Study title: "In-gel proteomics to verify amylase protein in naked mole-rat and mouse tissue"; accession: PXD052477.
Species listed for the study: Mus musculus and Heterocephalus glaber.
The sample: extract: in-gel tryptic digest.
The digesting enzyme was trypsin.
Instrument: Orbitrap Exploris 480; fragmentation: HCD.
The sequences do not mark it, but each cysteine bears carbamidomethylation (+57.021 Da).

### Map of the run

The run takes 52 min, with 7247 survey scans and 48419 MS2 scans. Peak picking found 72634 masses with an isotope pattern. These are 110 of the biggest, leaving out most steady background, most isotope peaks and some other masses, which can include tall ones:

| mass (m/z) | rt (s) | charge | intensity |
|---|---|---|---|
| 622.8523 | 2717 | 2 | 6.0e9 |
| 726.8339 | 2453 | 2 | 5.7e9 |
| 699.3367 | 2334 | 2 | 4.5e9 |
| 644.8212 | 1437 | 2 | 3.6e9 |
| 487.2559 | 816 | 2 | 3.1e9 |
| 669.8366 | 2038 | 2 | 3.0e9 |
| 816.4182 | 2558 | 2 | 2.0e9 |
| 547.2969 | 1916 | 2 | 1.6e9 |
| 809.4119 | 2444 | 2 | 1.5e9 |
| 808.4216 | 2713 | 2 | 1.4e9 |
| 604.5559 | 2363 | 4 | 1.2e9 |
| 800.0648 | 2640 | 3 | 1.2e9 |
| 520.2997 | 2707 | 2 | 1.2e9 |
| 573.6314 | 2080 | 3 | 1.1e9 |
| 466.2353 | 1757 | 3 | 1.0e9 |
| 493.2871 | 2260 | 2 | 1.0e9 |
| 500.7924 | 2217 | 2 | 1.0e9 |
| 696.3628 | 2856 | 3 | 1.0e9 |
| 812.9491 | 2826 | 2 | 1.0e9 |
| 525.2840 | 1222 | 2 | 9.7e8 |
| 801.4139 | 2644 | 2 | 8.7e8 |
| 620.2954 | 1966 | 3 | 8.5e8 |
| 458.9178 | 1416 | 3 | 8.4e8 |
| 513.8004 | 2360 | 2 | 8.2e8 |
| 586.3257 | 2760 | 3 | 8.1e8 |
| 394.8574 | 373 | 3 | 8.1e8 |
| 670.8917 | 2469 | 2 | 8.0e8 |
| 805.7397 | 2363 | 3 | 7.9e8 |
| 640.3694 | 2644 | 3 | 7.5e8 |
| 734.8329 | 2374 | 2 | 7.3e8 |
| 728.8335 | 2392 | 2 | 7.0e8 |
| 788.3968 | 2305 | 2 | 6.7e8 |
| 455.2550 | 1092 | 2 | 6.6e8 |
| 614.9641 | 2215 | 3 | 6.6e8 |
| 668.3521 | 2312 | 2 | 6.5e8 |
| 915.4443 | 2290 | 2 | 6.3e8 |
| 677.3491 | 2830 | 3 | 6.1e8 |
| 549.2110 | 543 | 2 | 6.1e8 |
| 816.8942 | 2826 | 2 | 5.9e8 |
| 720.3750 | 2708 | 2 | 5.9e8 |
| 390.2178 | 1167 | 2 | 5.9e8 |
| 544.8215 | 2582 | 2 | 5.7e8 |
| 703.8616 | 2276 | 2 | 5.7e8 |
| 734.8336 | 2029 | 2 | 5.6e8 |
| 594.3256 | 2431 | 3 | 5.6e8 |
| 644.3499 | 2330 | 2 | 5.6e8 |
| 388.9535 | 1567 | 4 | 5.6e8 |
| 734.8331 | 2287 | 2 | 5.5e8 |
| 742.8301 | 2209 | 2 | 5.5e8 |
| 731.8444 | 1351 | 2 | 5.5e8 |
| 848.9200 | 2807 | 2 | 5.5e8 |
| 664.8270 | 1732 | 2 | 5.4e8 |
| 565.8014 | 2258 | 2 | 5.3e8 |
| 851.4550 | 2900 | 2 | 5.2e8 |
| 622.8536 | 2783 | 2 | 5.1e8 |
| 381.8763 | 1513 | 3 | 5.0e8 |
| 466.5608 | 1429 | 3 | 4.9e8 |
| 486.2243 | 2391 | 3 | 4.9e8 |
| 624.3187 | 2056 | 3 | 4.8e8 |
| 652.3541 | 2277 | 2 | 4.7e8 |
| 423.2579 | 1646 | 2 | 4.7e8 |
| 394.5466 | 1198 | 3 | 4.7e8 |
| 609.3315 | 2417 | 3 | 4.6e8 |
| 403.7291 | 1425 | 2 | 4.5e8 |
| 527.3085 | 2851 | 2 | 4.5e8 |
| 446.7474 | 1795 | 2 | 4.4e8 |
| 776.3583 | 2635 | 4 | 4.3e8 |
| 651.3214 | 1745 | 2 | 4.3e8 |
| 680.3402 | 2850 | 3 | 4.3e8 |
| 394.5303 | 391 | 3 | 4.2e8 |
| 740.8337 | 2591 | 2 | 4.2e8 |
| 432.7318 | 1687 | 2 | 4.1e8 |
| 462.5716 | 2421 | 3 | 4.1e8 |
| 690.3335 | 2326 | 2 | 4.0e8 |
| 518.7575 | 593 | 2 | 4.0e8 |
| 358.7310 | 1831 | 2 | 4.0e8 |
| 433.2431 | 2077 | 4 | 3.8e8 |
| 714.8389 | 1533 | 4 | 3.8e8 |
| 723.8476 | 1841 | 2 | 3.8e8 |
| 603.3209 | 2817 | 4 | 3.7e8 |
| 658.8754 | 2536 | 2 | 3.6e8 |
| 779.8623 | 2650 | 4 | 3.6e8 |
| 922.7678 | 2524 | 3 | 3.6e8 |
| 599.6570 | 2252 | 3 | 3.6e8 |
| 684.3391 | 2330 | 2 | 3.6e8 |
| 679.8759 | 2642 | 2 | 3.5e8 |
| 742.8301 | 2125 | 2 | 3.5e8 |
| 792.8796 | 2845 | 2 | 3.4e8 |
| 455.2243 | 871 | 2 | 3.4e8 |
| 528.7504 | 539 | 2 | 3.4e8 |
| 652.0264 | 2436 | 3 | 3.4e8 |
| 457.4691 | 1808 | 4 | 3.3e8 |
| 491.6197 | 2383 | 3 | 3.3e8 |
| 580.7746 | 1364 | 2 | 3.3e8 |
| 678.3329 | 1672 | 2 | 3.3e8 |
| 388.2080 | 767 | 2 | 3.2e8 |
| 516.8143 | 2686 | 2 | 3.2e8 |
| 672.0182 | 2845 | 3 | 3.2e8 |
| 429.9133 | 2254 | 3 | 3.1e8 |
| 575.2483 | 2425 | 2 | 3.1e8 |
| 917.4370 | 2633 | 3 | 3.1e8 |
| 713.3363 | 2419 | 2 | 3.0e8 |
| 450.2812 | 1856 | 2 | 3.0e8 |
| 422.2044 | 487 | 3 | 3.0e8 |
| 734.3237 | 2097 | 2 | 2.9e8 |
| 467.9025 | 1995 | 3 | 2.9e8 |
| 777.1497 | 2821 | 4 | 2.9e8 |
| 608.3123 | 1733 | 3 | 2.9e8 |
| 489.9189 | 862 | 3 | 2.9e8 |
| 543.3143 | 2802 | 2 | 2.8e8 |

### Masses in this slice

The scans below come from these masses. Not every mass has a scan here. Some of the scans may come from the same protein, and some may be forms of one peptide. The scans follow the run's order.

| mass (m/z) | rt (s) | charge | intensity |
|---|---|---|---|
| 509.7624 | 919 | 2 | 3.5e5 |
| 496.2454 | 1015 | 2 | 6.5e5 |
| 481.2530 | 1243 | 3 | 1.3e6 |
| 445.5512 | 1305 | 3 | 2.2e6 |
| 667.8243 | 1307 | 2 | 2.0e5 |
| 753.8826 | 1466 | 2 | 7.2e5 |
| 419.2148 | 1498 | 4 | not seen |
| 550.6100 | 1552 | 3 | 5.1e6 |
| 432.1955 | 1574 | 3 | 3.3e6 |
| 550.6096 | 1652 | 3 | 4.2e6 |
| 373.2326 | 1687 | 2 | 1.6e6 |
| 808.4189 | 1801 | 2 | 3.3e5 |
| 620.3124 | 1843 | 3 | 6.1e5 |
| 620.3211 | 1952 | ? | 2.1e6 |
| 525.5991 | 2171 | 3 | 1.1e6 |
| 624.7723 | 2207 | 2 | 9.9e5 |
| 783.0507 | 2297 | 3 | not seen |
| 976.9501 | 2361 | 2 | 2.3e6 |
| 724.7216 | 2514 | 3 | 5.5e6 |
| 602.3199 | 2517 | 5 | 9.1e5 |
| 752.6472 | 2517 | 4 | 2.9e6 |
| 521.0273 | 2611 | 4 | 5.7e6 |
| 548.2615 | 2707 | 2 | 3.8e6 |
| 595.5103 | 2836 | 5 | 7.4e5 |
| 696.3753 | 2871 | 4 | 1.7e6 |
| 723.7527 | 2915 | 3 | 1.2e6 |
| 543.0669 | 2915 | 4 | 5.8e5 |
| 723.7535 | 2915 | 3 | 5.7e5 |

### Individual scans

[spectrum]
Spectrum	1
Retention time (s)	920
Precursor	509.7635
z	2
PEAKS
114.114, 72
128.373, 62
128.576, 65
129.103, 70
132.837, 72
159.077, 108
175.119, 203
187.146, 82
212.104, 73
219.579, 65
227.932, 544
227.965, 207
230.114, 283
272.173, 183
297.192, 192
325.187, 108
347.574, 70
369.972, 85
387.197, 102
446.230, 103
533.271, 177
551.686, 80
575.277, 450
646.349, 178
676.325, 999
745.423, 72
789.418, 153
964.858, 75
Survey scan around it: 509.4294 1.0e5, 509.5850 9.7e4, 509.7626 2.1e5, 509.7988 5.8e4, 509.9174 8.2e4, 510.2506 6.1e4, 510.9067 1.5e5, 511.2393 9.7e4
Top candidate: AGTITSTPN[Deamidated]R, high, 98%
Fragment matches: 159.077: int. GT, 175.119: y1+, 212.104: b3-H2O+, 230.114: b3+, 325.187: b4-H2O+, 387.197: y3+, 575.277: y5+, 676.325: y6+, 789.418: y7+

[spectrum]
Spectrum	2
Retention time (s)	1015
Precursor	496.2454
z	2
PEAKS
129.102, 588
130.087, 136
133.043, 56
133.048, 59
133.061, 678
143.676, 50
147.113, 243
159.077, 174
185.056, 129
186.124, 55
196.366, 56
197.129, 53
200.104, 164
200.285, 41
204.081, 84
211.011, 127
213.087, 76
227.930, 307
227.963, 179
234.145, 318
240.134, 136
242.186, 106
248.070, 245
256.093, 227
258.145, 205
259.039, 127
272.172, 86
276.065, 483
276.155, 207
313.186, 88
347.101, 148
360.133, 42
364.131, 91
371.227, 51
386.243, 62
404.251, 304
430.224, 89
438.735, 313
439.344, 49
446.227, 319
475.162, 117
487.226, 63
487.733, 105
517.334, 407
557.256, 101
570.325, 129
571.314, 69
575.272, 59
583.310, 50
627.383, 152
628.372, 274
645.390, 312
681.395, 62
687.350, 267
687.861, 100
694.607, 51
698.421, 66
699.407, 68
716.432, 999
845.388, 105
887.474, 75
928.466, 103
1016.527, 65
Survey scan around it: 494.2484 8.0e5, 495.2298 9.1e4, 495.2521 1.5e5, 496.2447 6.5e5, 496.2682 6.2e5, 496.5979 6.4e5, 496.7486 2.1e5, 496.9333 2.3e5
Top candidate: DCAQLKEK, fairly high, 90%
Fragment matches: 129.102: y1-H2O+, 130.087: y1-NH3+, 133.043: Imm-C(cam), 147.113: y1+, 200.104: int. AQ, 242.186: int. LK, 248.070: a2+, 258.145: y2-H2O+, 276.065: b2+, 276.155: y2+, 313.186: int. AQL, 347.101: b3+, 360.133: int. CAQ, 371.227: int. LKE, 386.243: y3-H2O+, 404.251: y3+, 430.224: y7-NH3++, 438.735: y7++, 475.162: b4+, 487.733: precursor-NH3++, 517.334: y4+, 627.383: y5-H2O+, 628.372: y5-NH3+, 645.390: y5+, 698.421: y6-H2O+, 699.407: y6-NH3+, 716.432: y6+, 845.388: b7+

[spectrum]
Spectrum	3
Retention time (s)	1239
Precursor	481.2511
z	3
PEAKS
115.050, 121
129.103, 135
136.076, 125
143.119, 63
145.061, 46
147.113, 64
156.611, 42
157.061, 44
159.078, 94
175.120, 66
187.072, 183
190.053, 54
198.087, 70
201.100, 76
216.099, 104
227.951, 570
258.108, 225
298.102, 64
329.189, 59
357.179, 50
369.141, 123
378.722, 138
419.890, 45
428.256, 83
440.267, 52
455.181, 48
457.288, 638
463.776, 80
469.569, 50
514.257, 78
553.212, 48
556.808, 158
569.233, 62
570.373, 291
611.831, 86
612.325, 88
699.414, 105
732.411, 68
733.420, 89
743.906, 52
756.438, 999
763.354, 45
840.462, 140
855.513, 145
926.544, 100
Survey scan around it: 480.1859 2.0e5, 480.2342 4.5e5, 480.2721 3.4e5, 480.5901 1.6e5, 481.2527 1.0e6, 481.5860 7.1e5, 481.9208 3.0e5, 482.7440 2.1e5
Top candidate: GGSQGEAVGELPRGK, high, 99%
Fragment matches: 115.050: b2+, 129.103: y1-H2O+, 145.061: int. GS, 147.113: y1+, 159.078: int. GE-CO, 187.072: int. GE, 198.087: int. SQ-H2O, 216.099: int. SQ, 258.108: int. GEA, 357.179: int. GEAV, 378.722: y7++, 428.256: y8++, 440.267: y4-NH3+, 457.288: y4+, 463.776: y9++, 556.808: y11++, 569.233: b7-H2O+, 570.373: y5+, 611.831: y12-H2O++, 612.325: y12-NH3++, 699.414: y6+, 756.438: y7+, 855.513: y8+, 926.544: y9+

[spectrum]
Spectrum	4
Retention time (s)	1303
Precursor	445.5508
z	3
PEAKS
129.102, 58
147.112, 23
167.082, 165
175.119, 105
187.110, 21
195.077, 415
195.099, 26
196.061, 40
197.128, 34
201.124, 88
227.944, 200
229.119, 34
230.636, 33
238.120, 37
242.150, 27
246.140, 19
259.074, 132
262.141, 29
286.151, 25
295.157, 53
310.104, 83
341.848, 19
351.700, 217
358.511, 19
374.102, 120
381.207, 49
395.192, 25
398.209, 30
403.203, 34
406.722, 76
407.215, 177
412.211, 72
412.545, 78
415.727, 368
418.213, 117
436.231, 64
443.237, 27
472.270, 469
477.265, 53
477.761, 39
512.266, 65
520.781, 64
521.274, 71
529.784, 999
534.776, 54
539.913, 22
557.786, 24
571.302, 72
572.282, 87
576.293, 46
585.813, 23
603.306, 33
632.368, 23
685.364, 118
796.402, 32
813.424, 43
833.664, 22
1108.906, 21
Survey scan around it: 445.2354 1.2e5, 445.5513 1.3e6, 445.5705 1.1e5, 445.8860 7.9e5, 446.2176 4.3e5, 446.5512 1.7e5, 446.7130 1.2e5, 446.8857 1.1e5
Top candidate: EM[Oxidation]DLQIERER, high, 99%
Fragment matches: 175.119: y1+, 201.124: int. DL-CO, 229.119: int. DL, 230.636: y3++, 242.150: int. LQ, 259.074: b2-H2O+, 286.151: y2-H2O+, 295.157: y4++, 351.700: y5++, 374.102: b3-H2O+, 406.722: y6-H2O++, 407.215: y6-NH3++, 415.727: y6++, 443.237: y3-NH3+, 472.270: y7++, 520.781: y8-H2O++, 521.274: y8-NH3++, 529.784: y8++, 571.302: y9-CH4SO++, 572.282: y4-NH3+, 603.306: y9++, 685.364: y5-NH3+, 813.424: y6-NH3+

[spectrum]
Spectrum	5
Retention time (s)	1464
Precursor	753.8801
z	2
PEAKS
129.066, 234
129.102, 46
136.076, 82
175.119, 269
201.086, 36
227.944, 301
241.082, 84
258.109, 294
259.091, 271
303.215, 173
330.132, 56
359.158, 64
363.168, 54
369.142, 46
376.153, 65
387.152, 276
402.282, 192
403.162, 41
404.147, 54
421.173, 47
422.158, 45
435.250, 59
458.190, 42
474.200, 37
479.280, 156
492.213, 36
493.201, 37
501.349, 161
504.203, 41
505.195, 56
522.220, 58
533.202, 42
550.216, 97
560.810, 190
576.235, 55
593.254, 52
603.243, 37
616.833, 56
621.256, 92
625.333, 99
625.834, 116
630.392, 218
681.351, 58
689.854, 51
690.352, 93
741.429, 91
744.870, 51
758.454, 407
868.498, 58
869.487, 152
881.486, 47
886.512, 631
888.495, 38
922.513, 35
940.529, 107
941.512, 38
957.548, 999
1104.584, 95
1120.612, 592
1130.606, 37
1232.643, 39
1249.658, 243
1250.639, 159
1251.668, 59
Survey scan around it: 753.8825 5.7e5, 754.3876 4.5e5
Top candidate: GAEEYAQQEVVKR, high, 99%
Fragment matches: 129.066: b2+, 136.076: Imm-Y, 175.119: y1+, 201.086: int. AE, 241.082: int. EE-H2O, 258.109: b3+, 259.091: int. EE, 303.215: y2+, 330.132: int. AEE, 359.158: a4+, 363.168: int. YAQ, 369.142: b4-H2O+, 387.152: b4+, 402.282: y3+, 404.147: int. EEY-H2O, 422.158: int. EEY, 435.250: y7-NH3++, 479.280: y8++, 492.213: int. EYAQ, 501.349: y4+, 522.220: a5+, 550.216: b5+, 560.810: y9++, 593.254: a6+, 603.243: b6-H2O+, 621.256: b6+, 625.333: y10++, 625.834: y10++ isotope, 630.392: y5+, 689.854: y11++, 741.429: y6-NH3+, 744.870: precursor-H2O++, 758.454: y6+, 868.498: y7-H2O+, 869.487: y7-NH3+, 886.512: y7+, 940.529: y8-NH3+, 957.548: y8+, 1120.612: y9+, 1249.658: y10+

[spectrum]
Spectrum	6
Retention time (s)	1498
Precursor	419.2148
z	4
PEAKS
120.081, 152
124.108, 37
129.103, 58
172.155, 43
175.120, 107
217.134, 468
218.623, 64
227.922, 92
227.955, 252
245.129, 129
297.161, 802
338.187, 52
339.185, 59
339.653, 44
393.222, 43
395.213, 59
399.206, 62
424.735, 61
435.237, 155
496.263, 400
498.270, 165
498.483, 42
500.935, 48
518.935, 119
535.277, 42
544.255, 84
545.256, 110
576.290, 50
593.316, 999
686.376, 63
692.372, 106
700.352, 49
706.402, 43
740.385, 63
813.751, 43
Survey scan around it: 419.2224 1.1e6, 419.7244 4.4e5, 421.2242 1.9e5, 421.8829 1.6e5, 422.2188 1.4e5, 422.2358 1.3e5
Top candidate: not identified

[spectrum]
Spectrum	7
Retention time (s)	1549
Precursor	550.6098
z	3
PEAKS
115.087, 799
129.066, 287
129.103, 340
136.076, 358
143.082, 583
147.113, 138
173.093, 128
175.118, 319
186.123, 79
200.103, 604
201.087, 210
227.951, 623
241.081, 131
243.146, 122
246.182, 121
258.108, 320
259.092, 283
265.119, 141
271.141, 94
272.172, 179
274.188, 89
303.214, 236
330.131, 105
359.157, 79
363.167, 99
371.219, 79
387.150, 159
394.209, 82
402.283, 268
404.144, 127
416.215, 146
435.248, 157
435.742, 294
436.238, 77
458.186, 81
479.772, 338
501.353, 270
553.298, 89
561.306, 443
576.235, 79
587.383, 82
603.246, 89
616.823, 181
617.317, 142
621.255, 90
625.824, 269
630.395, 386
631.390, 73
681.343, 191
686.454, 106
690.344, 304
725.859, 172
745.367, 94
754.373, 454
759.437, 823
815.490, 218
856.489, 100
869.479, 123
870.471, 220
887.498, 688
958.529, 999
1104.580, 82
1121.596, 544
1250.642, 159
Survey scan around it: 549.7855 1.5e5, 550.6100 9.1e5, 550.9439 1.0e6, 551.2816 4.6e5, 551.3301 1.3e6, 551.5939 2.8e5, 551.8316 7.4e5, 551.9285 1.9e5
Compared with scan 5, this peptide measures about 143.06 Da heavier. Shared peaks include that scan's y1+, y2+, y3+, y4+ and y5+.
Top candidate: AAGAEEYAQQ[Deamidated]EVVKR, high, 98%
Fragment matches: 115.087: a2+, 129.066: int. AG, 136.076: Imm-Y, 143.082: b2+, 173.093: int. AE-CO, 175.118: y1+, 200.103: b3+, 201.087: int. AE, 241.081: int. EE-H2O, 243.146: a4+, 258.108: int. QQ[Deamidated], 259.092: int. EE, 271.141: b4+, 303.214: y2+, 330.131: int. AEE, 363.167: int. YAQ, 371.219: y6-H2O++, 387.150: int. QQ[Deamidated]E, 402.283: y3+, 435.248: y7-H2O++, 435.742: y7-NH3++, 458.186: int. AQQ[Deamidated]E, 479.772: y8++, 501.353: y4+, 561.306: y9++, 616.823: y10-H2O++, 617.317: y10-NH3++, 625.824: y10++, 630.395: y5+, 681.343: y11-H2O++, 690.344: y11++, 725.859: y12++, 745.367: y13-H2O++, 754.373: y13++, 759.437: y6+, 869.479: y7-H2O+, 870.471: y7-NH3+, 887.498: y7+, 958.529: y8+, 1104.580: y9-NH3+, 1121.596: y9+, 1250.642: y10+

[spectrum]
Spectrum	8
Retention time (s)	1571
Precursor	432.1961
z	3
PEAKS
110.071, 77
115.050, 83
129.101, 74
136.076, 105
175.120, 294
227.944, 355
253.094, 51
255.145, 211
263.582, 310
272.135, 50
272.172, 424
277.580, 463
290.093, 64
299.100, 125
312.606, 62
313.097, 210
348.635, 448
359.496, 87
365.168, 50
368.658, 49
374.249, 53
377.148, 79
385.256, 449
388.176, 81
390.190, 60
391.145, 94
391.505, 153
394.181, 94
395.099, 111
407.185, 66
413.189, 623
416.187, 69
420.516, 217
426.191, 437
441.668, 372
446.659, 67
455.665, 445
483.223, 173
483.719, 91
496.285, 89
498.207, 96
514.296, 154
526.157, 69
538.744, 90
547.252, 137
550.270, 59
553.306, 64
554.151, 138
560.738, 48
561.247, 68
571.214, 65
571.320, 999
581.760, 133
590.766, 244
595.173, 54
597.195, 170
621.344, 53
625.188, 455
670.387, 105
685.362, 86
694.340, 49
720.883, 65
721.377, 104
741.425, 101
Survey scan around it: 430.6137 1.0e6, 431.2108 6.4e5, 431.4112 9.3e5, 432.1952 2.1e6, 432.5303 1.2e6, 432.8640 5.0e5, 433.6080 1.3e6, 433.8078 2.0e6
Top candidate: GGSQGEAVGELPR plus a calcium ion in place of two protons (+37.947 Da), site not determined, fairly high, 90%
Fragment matches: 115.050: b2+, 175.120: y1+, 255.145: y2-NH3+, 272.172: y2+, 365.168: y10+++, 385.256: y3+, 394.181: y11+++, 413.189: y12+++, 426.191: precursor-H2O+++, 483.223: y9++, 496.285: y4-H2O+, 514.296: y4+, 526.157: a6+, 538.744: y10-NH3++, 547.252: y10++, 553.306: y5-H2O+, 554.151: b6+, 571.320: y5+, 581.760: y11-H2O++, 590.766: y11++, 597.195: a7+, 625.188: b7+, 670.387: y6+, 741.425: y7+

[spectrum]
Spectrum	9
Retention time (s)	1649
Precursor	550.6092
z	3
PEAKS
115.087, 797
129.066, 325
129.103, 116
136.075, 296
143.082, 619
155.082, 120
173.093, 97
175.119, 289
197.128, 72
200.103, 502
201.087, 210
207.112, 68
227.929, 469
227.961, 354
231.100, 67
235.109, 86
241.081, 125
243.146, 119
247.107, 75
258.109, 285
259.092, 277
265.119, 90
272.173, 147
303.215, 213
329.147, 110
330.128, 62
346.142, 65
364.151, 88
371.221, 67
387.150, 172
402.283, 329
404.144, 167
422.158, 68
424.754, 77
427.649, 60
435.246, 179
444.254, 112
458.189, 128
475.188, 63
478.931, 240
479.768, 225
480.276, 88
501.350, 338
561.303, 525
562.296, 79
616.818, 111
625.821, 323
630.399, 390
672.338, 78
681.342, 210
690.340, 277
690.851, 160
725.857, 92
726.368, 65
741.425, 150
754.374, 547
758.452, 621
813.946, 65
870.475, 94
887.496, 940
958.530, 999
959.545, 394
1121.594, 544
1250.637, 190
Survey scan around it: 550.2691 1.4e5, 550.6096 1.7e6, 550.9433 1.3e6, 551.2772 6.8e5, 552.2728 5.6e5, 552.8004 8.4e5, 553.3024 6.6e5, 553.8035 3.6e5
Same precursor as scan 7, but 2 min later. A modification may sit on another residue here, which would move the fragments between the two sites. Recurring here: that scan's y8++, y9+, y9++, y10+, y10++, y11++, y12++ and y13++.
Top candidate: AAGAEEYAQ[Deamidated]QEVVKR, high, 98%
Fragment matches: 115.087: a2+, 129.066: int. AG, 136.075: Imm-Y, 143.082: b2+, 173.093: int. AE-CO, 175.119: y1+, 200.103: b3+, 201.087: int. AE, 207.112: int. YA-CO, 231.100: int. EE-CO, 235.109: int. YA, 241.081: int. EE-H2O, 258.109: int. Q[Deamidated]Q, 259.092: int. EE, 303.215: y2+, 329.147: int. AQ[Deamidated]Q, 330.128: int. AEE, 346.142: int. EYA-H2O, 364.151: int. EYA, 371.221: y6-NH3++, 387.150: int. Q[Deamidated]QE, 402.283: y3+, 404.144: int. EEY-H2O, 422.158: int. EEY, 435.246: y7-H2O++, 444.254: y7++, 458.189: int. AQ[Deamidated]QE, 479.768: y8++, 501.350: y4+, 561.303: y9++, 616.818: y10-H2O++, 625.821: y10++, 630.399: y5+, 681.342: y11-H2O++, 690.340: y11++, 725.857: y12++, 741.425: y6-NH3+, 754.374: y13++, 758.452: y6+, 870.475: y7-NH3+, 887.496: y7+, 958.530: y8+, 1121.594: y9+, 1250.637: y10+

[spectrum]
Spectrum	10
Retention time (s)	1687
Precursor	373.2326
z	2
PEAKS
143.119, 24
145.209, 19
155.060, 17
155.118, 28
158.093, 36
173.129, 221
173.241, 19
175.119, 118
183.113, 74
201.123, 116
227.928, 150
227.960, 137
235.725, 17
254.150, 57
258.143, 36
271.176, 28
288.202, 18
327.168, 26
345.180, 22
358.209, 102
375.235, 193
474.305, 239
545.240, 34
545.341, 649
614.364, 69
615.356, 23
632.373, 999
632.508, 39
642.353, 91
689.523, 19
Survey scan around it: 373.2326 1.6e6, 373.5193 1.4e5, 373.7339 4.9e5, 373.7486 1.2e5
Top candidate: LSAVSLR, high, 99%
Fragment matches: 158.093: y1-NH3+, 173.129: a2+, 175.119: y1+, 183.113: b2-H2O+, 201.123: b2+, 254.150: b3-H2O+, 258.143: int. SAV, 271.176: y2-NH3+, 288.202: y2+, 345.180: int. SAVS, 358.209: y3-NH3+, 375.235: y3+, 474.305: y4+, 545.341: y5+, 614.364: y6-H2O+, 632.373: y6+

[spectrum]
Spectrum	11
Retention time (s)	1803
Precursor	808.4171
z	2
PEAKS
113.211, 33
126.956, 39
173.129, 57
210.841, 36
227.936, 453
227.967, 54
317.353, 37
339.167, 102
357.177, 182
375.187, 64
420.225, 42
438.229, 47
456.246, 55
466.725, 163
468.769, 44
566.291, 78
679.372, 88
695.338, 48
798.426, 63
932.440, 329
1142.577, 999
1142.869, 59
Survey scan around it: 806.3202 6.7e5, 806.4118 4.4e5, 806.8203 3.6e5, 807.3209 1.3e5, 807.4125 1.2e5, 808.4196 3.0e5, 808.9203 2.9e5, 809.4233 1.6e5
Top candidate: VTSSVPLPSGGTSSPSR, low, 60%
Fragment matches: 173.129: a2+, 357.177: b4-H2O+, 375.187: b4+, 456.246: b5-H2O+, 466.725: y10++, 932.440: y10+, 1142.577: y12+

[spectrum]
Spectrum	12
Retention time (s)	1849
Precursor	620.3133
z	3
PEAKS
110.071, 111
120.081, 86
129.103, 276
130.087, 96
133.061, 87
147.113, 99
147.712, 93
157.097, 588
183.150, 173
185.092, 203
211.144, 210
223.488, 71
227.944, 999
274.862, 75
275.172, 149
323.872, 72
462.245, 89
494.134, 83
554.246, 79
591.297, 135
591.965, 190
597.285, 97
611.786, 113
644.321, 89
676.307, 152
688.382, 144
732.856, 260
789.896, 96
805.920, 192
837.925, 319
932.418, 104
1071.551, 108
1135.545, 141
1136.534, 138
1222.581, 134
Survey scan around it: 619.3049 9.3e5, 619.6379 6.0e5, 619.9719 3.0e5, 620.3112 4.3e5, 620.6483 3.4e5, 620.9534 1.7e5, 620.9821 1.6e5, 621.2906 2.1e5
Top candidate: SPPLLESPDASRESM[Oxidation]VK, fairly high, 90%
Fragment matches: 129.103: y1-H2O+, 130.087: y1-NH3+, 147.113: y1+, 157.097: a2+, 185.092: b2+, 462.245: y4-H2O+, 611.786: y11++, 676.307: y12++, 732.856: y13++, 805.920: y15-CH4SO++, 837.925: y15++, 1071.551: y10-CH4SO+, 1135.545: y10+, 1222.581: y11+

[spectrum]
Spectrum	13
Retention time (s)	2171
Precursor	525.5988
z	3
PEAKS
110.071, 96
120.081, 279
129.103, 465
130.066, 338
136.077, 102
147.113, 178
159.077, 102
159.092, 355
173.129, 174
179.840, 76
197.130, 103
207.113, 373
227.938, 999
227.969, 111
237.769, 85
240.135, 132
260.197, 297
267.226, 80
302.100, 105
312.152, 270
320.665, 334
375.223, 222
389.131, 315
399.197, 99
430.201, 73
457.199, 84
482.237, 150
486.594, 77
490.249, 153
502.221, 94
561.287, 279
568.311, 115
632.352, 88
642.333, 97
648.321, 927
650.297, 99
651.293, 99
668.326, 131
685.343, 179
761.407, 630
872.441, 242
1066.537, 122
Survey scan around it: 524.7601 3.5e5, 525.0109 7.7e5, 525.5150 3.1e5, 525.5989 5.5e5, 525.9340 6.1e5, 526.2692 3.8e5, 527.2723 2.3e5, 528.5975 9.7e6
Top candidate: EKNQWQLSADDLK, high, 99%
Fragment matches: 129.103: y1-H2O+, 147.113: y1+, 159.092: Imm-W, 240.135: b2-H2O+, 260.197: y2+, 302.100: int. ADD, 375.223: y3+, 389.131: int. SADD, 482.237: b4-H2O+, 490.249: y4+, 561.287: y5+, 648.321: y6+, 668.326: b5-H2O+, 761.407: y7+, 872.441: y8-NH3+

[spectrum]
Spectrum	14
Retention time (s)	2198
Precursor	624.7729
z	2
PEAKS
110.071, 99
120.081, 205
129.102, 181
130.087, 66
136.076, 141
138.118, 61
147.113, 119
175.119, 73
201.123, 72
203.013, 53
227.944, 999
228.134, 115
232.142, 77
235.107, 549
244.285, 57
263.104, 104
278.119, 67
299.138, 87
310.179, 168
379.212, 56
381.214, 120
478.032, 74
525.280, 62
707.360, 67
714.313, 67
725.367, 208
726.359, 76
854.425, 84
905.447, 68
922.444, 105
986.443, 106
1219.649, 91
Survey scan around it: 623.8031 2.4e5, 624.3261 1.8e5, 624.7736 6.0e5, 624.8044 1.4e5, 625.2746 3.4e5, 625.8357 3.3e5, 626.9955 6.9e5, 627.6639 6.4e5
Top candidate: DFNM[Oxidation]TGWAYK, high, 99%
Fragment matches: 120.081: Imm-F, 129.102: y1-H2O+, 130.087: y1-NH3+, 136.076: Imm-Y, 147.113: y1+, 235.107: a2+, 263.104: b2+, 310.179: y2+, 381.214: y3+, 707.360: y6-H2O+, 725.367: y6+, 922.444: y8-CH4SO+, 986.443: y8+

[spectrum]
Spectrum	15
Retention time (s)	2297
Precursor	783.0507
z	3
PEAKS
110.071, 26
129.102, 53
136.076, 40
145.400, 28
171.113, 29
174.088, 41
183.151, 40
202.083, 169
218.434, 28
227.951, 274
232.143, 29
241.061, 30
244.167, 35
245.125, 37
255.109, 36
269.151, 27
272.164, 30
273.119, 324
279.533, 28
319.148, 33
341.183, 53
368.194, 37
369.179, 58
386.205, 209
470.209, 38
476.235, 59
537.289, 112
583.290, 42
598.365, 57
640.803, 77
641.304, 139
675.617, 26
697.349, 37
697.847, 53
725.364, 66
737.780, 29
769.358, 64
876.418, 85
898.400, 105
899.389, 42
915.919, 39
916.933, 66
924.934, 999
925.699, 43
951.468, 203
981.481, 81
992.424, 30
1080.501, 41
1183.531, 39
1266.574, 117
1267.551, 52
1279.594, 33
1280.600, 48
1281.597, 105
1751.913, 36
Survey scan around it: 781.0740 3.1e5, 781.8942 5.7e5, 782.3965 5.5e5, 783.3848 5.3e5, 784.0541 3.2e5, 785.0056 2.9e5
Top candidate: NSAILPPTCLGE[Methyl]EPESTPAHGR, medium, 80% or NSAILPPTCLGEE[Methyl]PESTPAHGR, very low, 10%
Fragment matches (first sequence): 110.071: Imm-H, 171.113: int. LG, 174.088: a2+, 202.083: b2+, 232.143: y2+, 245.125: a3+, 255.109: b3-H2O+, 269.151: y5++, 272.164: int. SAI, 273.119: b3+, 368.194: b4-H2O+, 369.179: b4-NH3+, 386.205: b4+, 476.235: y9++, 537.289: y5+, 640.803: y12++, 697.349: y13++, 697.847: y13++ isotope, 725.364: y7+, 876.418: y16++, 915.919: y17-H2O++, 924.934: y17++, 951.468: y9+, 981.481: y18++, 1080.501: y10+, 1280.600: y12+

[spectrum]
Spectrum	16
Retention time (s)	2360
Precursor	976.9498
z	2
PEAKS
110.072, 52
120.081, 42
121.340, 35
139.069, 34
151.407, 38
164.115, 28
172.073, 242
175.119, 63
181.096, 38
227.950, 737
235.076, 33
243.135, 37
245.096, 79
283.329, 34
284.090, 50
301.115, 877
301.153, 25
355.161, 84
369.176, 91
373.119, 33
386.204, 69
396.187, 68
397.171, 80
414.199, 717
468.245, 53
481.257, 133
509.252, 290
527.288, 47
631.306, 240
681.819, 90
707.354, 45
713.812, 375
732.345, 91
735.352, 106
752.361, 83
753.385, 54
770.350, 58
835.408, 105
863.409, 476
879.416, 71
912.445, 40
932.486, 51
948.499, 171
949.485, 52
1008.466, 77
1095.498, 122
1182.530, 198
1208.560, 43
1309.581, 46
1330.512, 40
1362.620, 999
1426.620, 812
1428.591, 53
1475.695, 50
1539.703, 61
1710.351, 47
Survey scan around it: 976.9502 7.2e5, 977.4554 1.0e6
Top candidate: NGEIIPM[Oxidation]SSEFTPETER, high, 99%
Fragment matches: 120.081: Imm-F, 172.073: b2+, 175.119: y1+, 235.076: int. M[Oxidation]S, 243.135: int. EI, 245.096: int. PM[Oxidation], 284.090: b3-NH3+, 301.115: b3+, 386.204: a4+, 396.187: b4-H2O+, 397.171: b4-NH3+, 414.199: b4+, 527.288: b5+, 631.306: y5+, 713.812: y12++, 770.350: y13++, 879.416: y7+, 1008.466: y8+, 1095.498: y9+, 1182.530: y10+, 1362.620: y12-CH4SO+, 1426.620: y12+, 1475.695: y13-CH4SO+, 1539.703: y13+

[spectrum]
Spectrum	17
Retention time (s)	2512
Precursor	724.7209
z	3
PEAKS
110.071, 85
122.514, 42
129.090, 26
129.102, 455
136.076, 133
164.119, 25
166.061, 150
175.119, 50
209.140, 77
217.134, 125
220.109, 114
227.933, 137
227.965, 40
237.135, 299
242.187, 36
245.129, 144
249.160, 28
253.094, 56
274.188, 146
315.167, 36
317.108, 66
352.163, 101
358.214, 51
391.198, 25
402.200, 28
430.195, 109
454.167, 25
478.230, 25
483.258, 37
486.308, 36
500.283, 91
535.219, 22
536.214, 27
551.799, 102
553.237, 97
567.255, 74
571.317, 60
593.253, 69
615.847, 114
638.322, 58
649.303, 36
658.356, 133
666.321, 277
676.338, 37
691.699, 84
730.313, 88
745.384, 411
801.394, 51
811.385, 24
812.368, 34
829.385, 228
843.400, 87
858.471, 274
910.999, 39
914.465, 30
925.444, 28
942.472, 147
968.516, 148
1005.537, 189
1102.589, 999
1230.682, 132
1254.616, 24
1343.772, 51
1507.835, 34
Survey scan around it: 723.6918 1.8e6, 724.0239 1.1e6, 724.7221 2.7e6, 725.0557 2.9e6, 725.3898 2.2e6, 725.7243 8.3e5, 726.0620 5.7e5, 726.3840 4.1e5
Top candidate: VHDSNIYIKPFLSSAPEVR, high, 99%
Fragment matches: 110.071: Imm-H, 136.076: Imm-Y, 175.119: y1+, 209.140: a2+, 217.134: int. PF-CO, 237.135: b2+, 242.187: int. IK, 245.129: int. PF, 253.094: int. HD, 274.188: y2+, 315.167: int. SNI, 317.108: int. DSN, 352.163: b3+, 358.214: int. PFL, 391.198: int. NIY, 430.195: int. DSNI, 454.167: int. HDSN, 478.230: int. SNIY, 483.258: y4-NH3+, 486.308: int. IKPF, 500.283: y4+, 536.214: b5-NH3+, 551.799: y10++, 553.237: b5+, 571.317: y5+, 615.847: y11++, 638.322: a6+, 658.356: y6+, 666.321: b6+, 691.699: y18+++, 745.384: y7+, 801.394: a7+, 829.385: b7+, 858.471: y8+, 910.999: y16++, 925.444: b8-NH3+, 942.472: b8+, 968.516: y17++, 1005.537: y9+, 1102.589: y10+, 1230.682: y11+, 1343.772: y12+

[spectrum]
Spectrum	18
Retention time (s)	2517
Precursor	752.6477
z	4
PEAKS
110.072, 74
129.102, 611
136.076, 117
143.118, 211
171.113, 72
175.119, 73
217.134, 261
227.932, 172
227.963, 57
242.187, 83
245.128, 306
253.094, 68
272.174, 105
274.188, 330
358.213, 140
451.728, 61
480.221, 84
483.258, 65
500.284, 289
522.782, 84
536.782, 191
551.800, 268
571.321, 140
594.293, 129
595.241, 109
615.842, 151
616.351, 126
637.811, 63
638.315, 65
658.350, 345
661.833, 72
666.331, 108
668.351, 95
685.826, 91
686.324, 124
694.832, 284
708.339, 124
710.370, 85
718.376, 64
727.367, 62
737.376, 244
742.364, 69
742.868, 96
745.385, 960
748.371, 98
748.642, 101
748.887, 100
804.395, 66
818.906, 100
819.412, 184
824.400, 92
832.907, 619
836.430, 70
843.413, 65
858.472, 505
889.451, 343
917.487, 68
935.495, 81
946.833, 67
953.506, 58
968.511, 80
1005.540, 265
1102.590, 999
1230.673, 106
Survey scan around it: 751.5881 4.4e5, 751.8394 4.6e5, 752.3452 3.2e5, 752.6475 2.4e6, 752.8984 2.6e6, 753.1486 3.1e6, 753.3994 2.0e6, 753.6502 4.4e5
Compared with scan 17, this peptide measures about 835.42 Da heavier. Recurring here: that scan's y6+, y7+, y8+, y9+, y10+, y10++, y11++ and y17++.
Top candidate: GLGDHDLKVHDSNIYIKPFLSSAPEVR, high, 99%
Fragment matches: 110.072: Imm-H, 136.076: Imm-Y, 143.118: a2+, 171.113: b2+, 175.119: y1+, 217.134: int. PF-CO, 242.187: int. LK, 245.128: int. PF, 253.094: int. DH, 274.188: y2+, 358.213: int. PFL, 480.221: b5+, 483.258: y4-NH3+, 500.284: y4+, 536.782: b10++, 551.800: y10++, 571.321: y5+, 594.293: b11++, 615.842: y11++, 637.811: b12++, 638.315: b12++ isotope, 658.350: y6+, 668.351: b18+++, 685.826: b13-H2O++, 686.324: b13-NH3++, 694.832: b13++, 708.339: b7+, 727.367: y7-H2O+, 742.364: b14-H2O++, 742.868: b14-NH3++, 745.385: y7+, 824.400: b15-NH3++, 832.907: b15++, 836.430: b8+, 858.472: y8+, 889.451: b16++, 917.487: b9-H2O+, 935.495: b9+, 968.511: y17++, 1005.540: y9+, 1102.590: y10+

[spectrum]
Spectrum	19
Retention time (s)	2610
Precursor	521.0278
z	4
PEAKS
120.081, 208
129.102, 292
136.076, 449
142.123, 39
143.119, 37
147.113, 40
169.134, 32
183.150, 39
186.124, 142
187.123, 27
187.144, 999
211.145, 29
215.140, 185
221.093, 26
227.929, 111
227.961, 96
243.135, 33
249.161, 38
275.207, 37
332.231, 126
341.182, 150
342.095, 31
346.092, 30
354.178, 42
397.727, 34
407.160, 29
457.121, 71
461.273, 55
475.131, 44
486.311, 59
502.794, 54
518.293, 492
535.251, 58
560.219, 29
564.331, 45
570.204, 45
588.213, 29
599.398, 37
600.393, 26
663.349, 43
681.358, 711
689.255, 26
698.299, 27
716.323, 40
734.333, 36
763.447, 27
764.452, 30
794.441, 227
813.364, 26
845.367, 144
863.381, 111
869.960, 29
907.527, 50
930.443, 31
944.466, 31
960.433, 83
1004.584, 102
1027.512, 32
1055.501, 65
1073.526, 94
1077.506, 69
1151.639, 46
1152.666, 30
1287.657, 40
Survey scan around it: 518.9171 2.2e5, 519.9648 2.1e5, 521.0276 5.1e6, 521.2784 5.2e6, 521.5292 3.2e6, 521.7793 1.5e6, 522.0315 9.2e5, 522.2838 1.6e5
Top candidate: TIEDDDLKFPLIYGEGKK, high, 99%
Fragment matches: 120.081: Imm-F, 129.102: y1-H2O+, 136.076: Imm-Y, 147.113: y1+, 183.150: int. PL-CO, 186.124: int. GK, 187.144: a2+, 211.145: int. PL, 215.140: b2+, 221.093: int. YG, 243.135: int. IE, 275.207: y2+, 332.231: y3+, 341.182: y6++, 346.092: int. DDD, 397.727: y7++, 407.160: int. YGEG, 461.273: y4+, 475.131: int. EDDD, 486.311: int. LKFP, 502.794: y9++, 518.293: y5+, 663.349: y6-H2O+, 681.358: y6+, 794.441: y7+, 907.527: y8+, 930.443: b8+, 1004.584: y9+, 1077.506: b9+, 1151.639: y10+, 1287.657: b11+

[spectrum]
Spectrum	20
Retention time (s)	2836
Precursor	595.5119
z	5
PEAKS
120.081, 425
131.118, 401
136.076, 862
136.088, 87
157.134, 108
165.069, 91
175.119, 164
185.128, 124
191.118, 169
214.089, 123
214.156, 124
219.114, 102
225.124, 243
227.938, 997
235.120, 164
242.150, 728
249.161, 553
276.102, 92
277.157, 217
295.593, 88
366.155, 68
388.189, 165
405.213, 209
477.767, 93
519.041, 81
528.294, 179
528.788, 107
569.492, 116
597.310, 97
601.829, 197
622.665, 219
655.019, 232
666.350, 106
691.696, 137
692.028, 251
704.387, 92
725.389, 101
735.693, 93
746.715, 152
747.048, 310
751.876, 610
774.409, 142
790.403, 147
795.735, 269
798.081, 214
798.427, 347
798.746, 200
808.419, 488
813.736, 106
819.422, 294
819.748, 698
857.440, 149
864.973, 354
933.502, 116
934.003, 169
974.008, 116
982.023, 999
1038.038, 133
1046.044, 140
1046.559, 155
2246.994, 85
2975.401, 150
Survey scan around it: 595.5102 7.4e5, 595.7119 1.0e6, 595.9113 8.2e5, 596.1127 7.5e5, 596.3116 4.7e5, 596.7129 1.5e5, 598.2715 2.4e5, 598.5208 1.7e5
Top candidate: LQYLAFM[Oxidation]QPHLLGNEFTHLEFPRR, high, 99%
Fragment matches: 120.081: Imm-F, 136.076: Imm-Y, 157.134: int. LA-CO, 175.119: y1+, 185.128: int. LA, 191.118: int. AF-CO, 214.156: a2+, 219.114: int. AF, 225.124: b2-NH3+, 235.120: int. PH, 242.150: b2+, 249.161: int. YL-CO, 276.102: int. M[Oxidation]Q, 277.157: int. YL, 388.189: b3-NH3+, 405.213: b3+, 477.767: y7++, 528.294: y8++, 601.829: y9++, 622.665: y15+++, 655.019: y16+++, 666.350: y10++, 704.387: y5+, 746.715: y18+++, 747.048: y18+++ isotope, 751.876: y12++, 795.735: y19+++, 808.419: y13++, 819.422: y20+++, 864.973: y14++, 933.502: y15++, 934.003: y15++ isotope, 982.023: y16++, 1046.044: y17++

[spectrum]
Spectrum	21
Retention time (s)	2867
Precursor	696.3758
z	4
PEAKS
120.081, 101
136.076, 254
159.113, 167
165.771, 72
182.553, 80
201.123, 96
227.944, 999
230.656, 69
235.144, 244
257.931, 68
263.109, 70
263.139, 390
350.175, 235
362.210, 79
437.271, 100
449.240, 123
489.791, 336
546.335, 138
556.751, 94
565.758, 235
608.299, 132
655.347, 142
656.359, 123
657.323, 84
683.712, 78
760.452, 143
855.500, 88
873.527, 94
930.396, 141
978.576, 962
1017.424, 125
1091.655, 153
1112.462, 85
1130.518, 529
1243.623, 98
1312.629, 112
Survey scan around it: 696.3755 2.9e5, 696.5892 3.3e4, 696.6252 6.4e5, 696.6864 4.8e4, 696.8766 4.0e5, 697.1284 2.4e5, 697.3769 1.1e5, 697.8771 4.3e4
Top candidate: ISNDRLGSGDDISVYVIPLIHGNKLS, low, 60%
Fragment matches: 136.076: Imm-Y, 201.123: b2+, 235.144: int. VY-CO, 263.139: int. VY, 350.175: int. SVY, 362.210: int. VYV, 449.240: int. SVYV, 489.791: y9++, 546.335: y10++, 556.751: b11-H2O++, 565.758: b11++, 655.347: y6+, 978.576: y9+, 1091.655: y10+, 1130.518: b11+, 1312.629: b13-H2O+

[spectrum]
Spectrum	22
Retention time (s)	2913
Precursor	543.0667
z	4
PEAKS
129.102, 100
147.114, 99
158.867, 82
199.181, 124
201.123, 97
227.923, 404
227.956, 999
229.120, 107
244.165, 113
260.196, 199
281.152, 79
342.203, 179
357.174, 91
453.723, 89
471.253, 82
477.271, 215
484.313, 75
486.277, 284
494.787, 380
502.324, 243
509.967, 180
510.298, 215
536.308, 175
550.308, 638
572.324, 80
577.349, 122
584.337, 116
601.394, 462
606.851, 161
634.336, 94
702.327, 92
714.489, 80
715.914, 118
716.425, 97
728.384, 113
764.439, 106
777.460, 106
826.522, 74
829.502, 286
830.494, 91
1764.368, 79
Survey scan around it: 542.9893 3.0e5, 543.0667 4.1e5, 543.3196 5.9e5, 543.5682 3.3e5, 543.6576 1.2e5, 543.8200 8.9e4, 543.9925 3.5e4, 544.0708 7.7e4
Top candidate: LLQHHITQQLQDIVEILK, high, 99%
Fragment matches: 129.102: y1-H2O+, 147.114: y1+, 199.181: a2+, 260.196: y2+, 342.203: int. IVE, 477.271: b8-H2O++, 484.313: y4-H2O+, 486.277: b8++, 502.324: y4+, 550.308: b9++, 601.394: y5+, 606.851: b10++, 714.489: y6+, 728.384: b12++, 829.502: y7+

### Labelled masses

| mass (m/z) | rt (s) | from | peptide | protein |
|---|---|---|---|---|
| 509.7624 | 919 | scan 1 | AGTITSTPN[Deamidated]R | Ppm1h |
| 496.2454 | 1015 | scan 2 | DCAQLKEK | Cnp |
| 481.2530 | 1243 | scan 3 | GGSQGEAVGELPRGK | Cnp |
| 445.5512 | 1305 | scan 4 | EM[Oxidation]DLQIERER | Ppm1h |
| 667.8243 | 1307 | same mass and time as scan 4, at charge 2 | EM[Oxidation]DLQIERER | Ppm1h |
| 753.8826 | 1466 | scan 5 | GAEEYAQQEVVKR | Cnp |
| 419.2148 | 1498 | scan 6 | no label | - |
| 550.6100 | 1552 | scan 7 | AAGAEEYAQQ[Deamidated]EVVKR | Cnp |
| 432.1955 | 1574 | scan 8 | GGSQGEAVGELPR, carrying a calcium ion in place of two protons (+37.947 Da) at an undetermined site | Cnp |
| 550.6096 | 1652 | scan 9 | AAGAEEYAQ[Deamidated]QEVVKR | Cnp |
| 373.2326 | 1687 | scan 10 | LSAVSLR | Snx17 |
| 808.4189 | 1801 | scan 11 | VTSSVPLPSGGTSSPSR (uncertain) | Snx17, if the peptide is right |
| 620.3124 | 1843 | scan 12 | SPPLLESPDASRESM[Oxidation]VK | Snx17 |
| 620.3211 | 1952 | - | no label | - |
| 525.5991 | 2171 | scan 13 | EKNQWQLSADDLK | Cnp |
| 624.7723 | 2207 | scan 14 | DFNM[Oxidation]TGWAYK | Ppm1h |
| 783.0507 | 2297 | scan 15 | NSAILPPTCLGE[Methyl]EPESTPAHGR (site uncertain) | Ppm1h |
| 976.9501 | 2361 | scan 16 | NGEIIPM[Oxidation]SSEFTPETER | Ppm1h |
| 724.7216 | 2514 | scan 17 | VHDSNIYIKPFLSSAPEVR | Ppm1h |
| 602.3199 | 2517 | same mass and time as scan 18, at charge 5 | GLGDHDLKVHDSNIYIKPFLSSAPEVR | Ppm1h |
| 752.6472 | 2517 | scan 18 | GLGDHDLKVHDSNIYIKPFLSSAPEVR | Ppm1h |
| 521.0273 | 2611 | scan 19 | TIEDDDLKFPLIYGEGKK | Ppm1h |
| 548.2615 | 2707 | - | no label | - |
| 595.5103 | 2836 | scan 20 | LQYLAFM[Oxidation]QPHLLGNEFTHLEFPRR | Ppm1h |
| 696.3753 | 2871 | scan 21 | ISNDRLGSGDDISVYVIPLIHGNKLS (uncertain) | Ppm1h, if the peptide is right |
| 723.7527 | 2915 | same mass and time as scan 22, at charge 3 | LLQHHITQQLQDIVEILK | Ppm1h |
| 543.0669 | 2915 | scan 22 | LLQHHITQQLQDIVEILK | Ppm1h |
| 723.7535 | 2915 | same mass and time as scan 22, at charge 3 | LLQHHITQQLQDIVEILK | Ppm1h |

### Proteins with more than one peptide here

- Scans 1, 4, 14, 15, 16, 17, 18, 19, 20 and 22: 10 peptides of Protein phosphatase 1H (Ppm1h, Q3UYC0, Mus musculus). These scans cover residues 107-116, 164-203, 250-259, 295-311, 314-337, 351-378 and 390-416 of its 513 residues. Scan 21 may belong here too.
- Scans 2, 3, 5, 7, 8, 9 and 13: 6 peptides of 2',3'-cyclic-nucleotide 3'-phosphodiesterase (Cnp, P16330, Mus musculus). These scans cover residues 156-174, 261-275 and 356-370 of its 420 residues.
- Scans 10 and 12: 2 peptides of Sorting nexin-17 (Snx17, Q8BVL3, Mus musculus). These scans cover residues 415-431 and 436-442 of its 470 residues. Scan 11 may belong here too.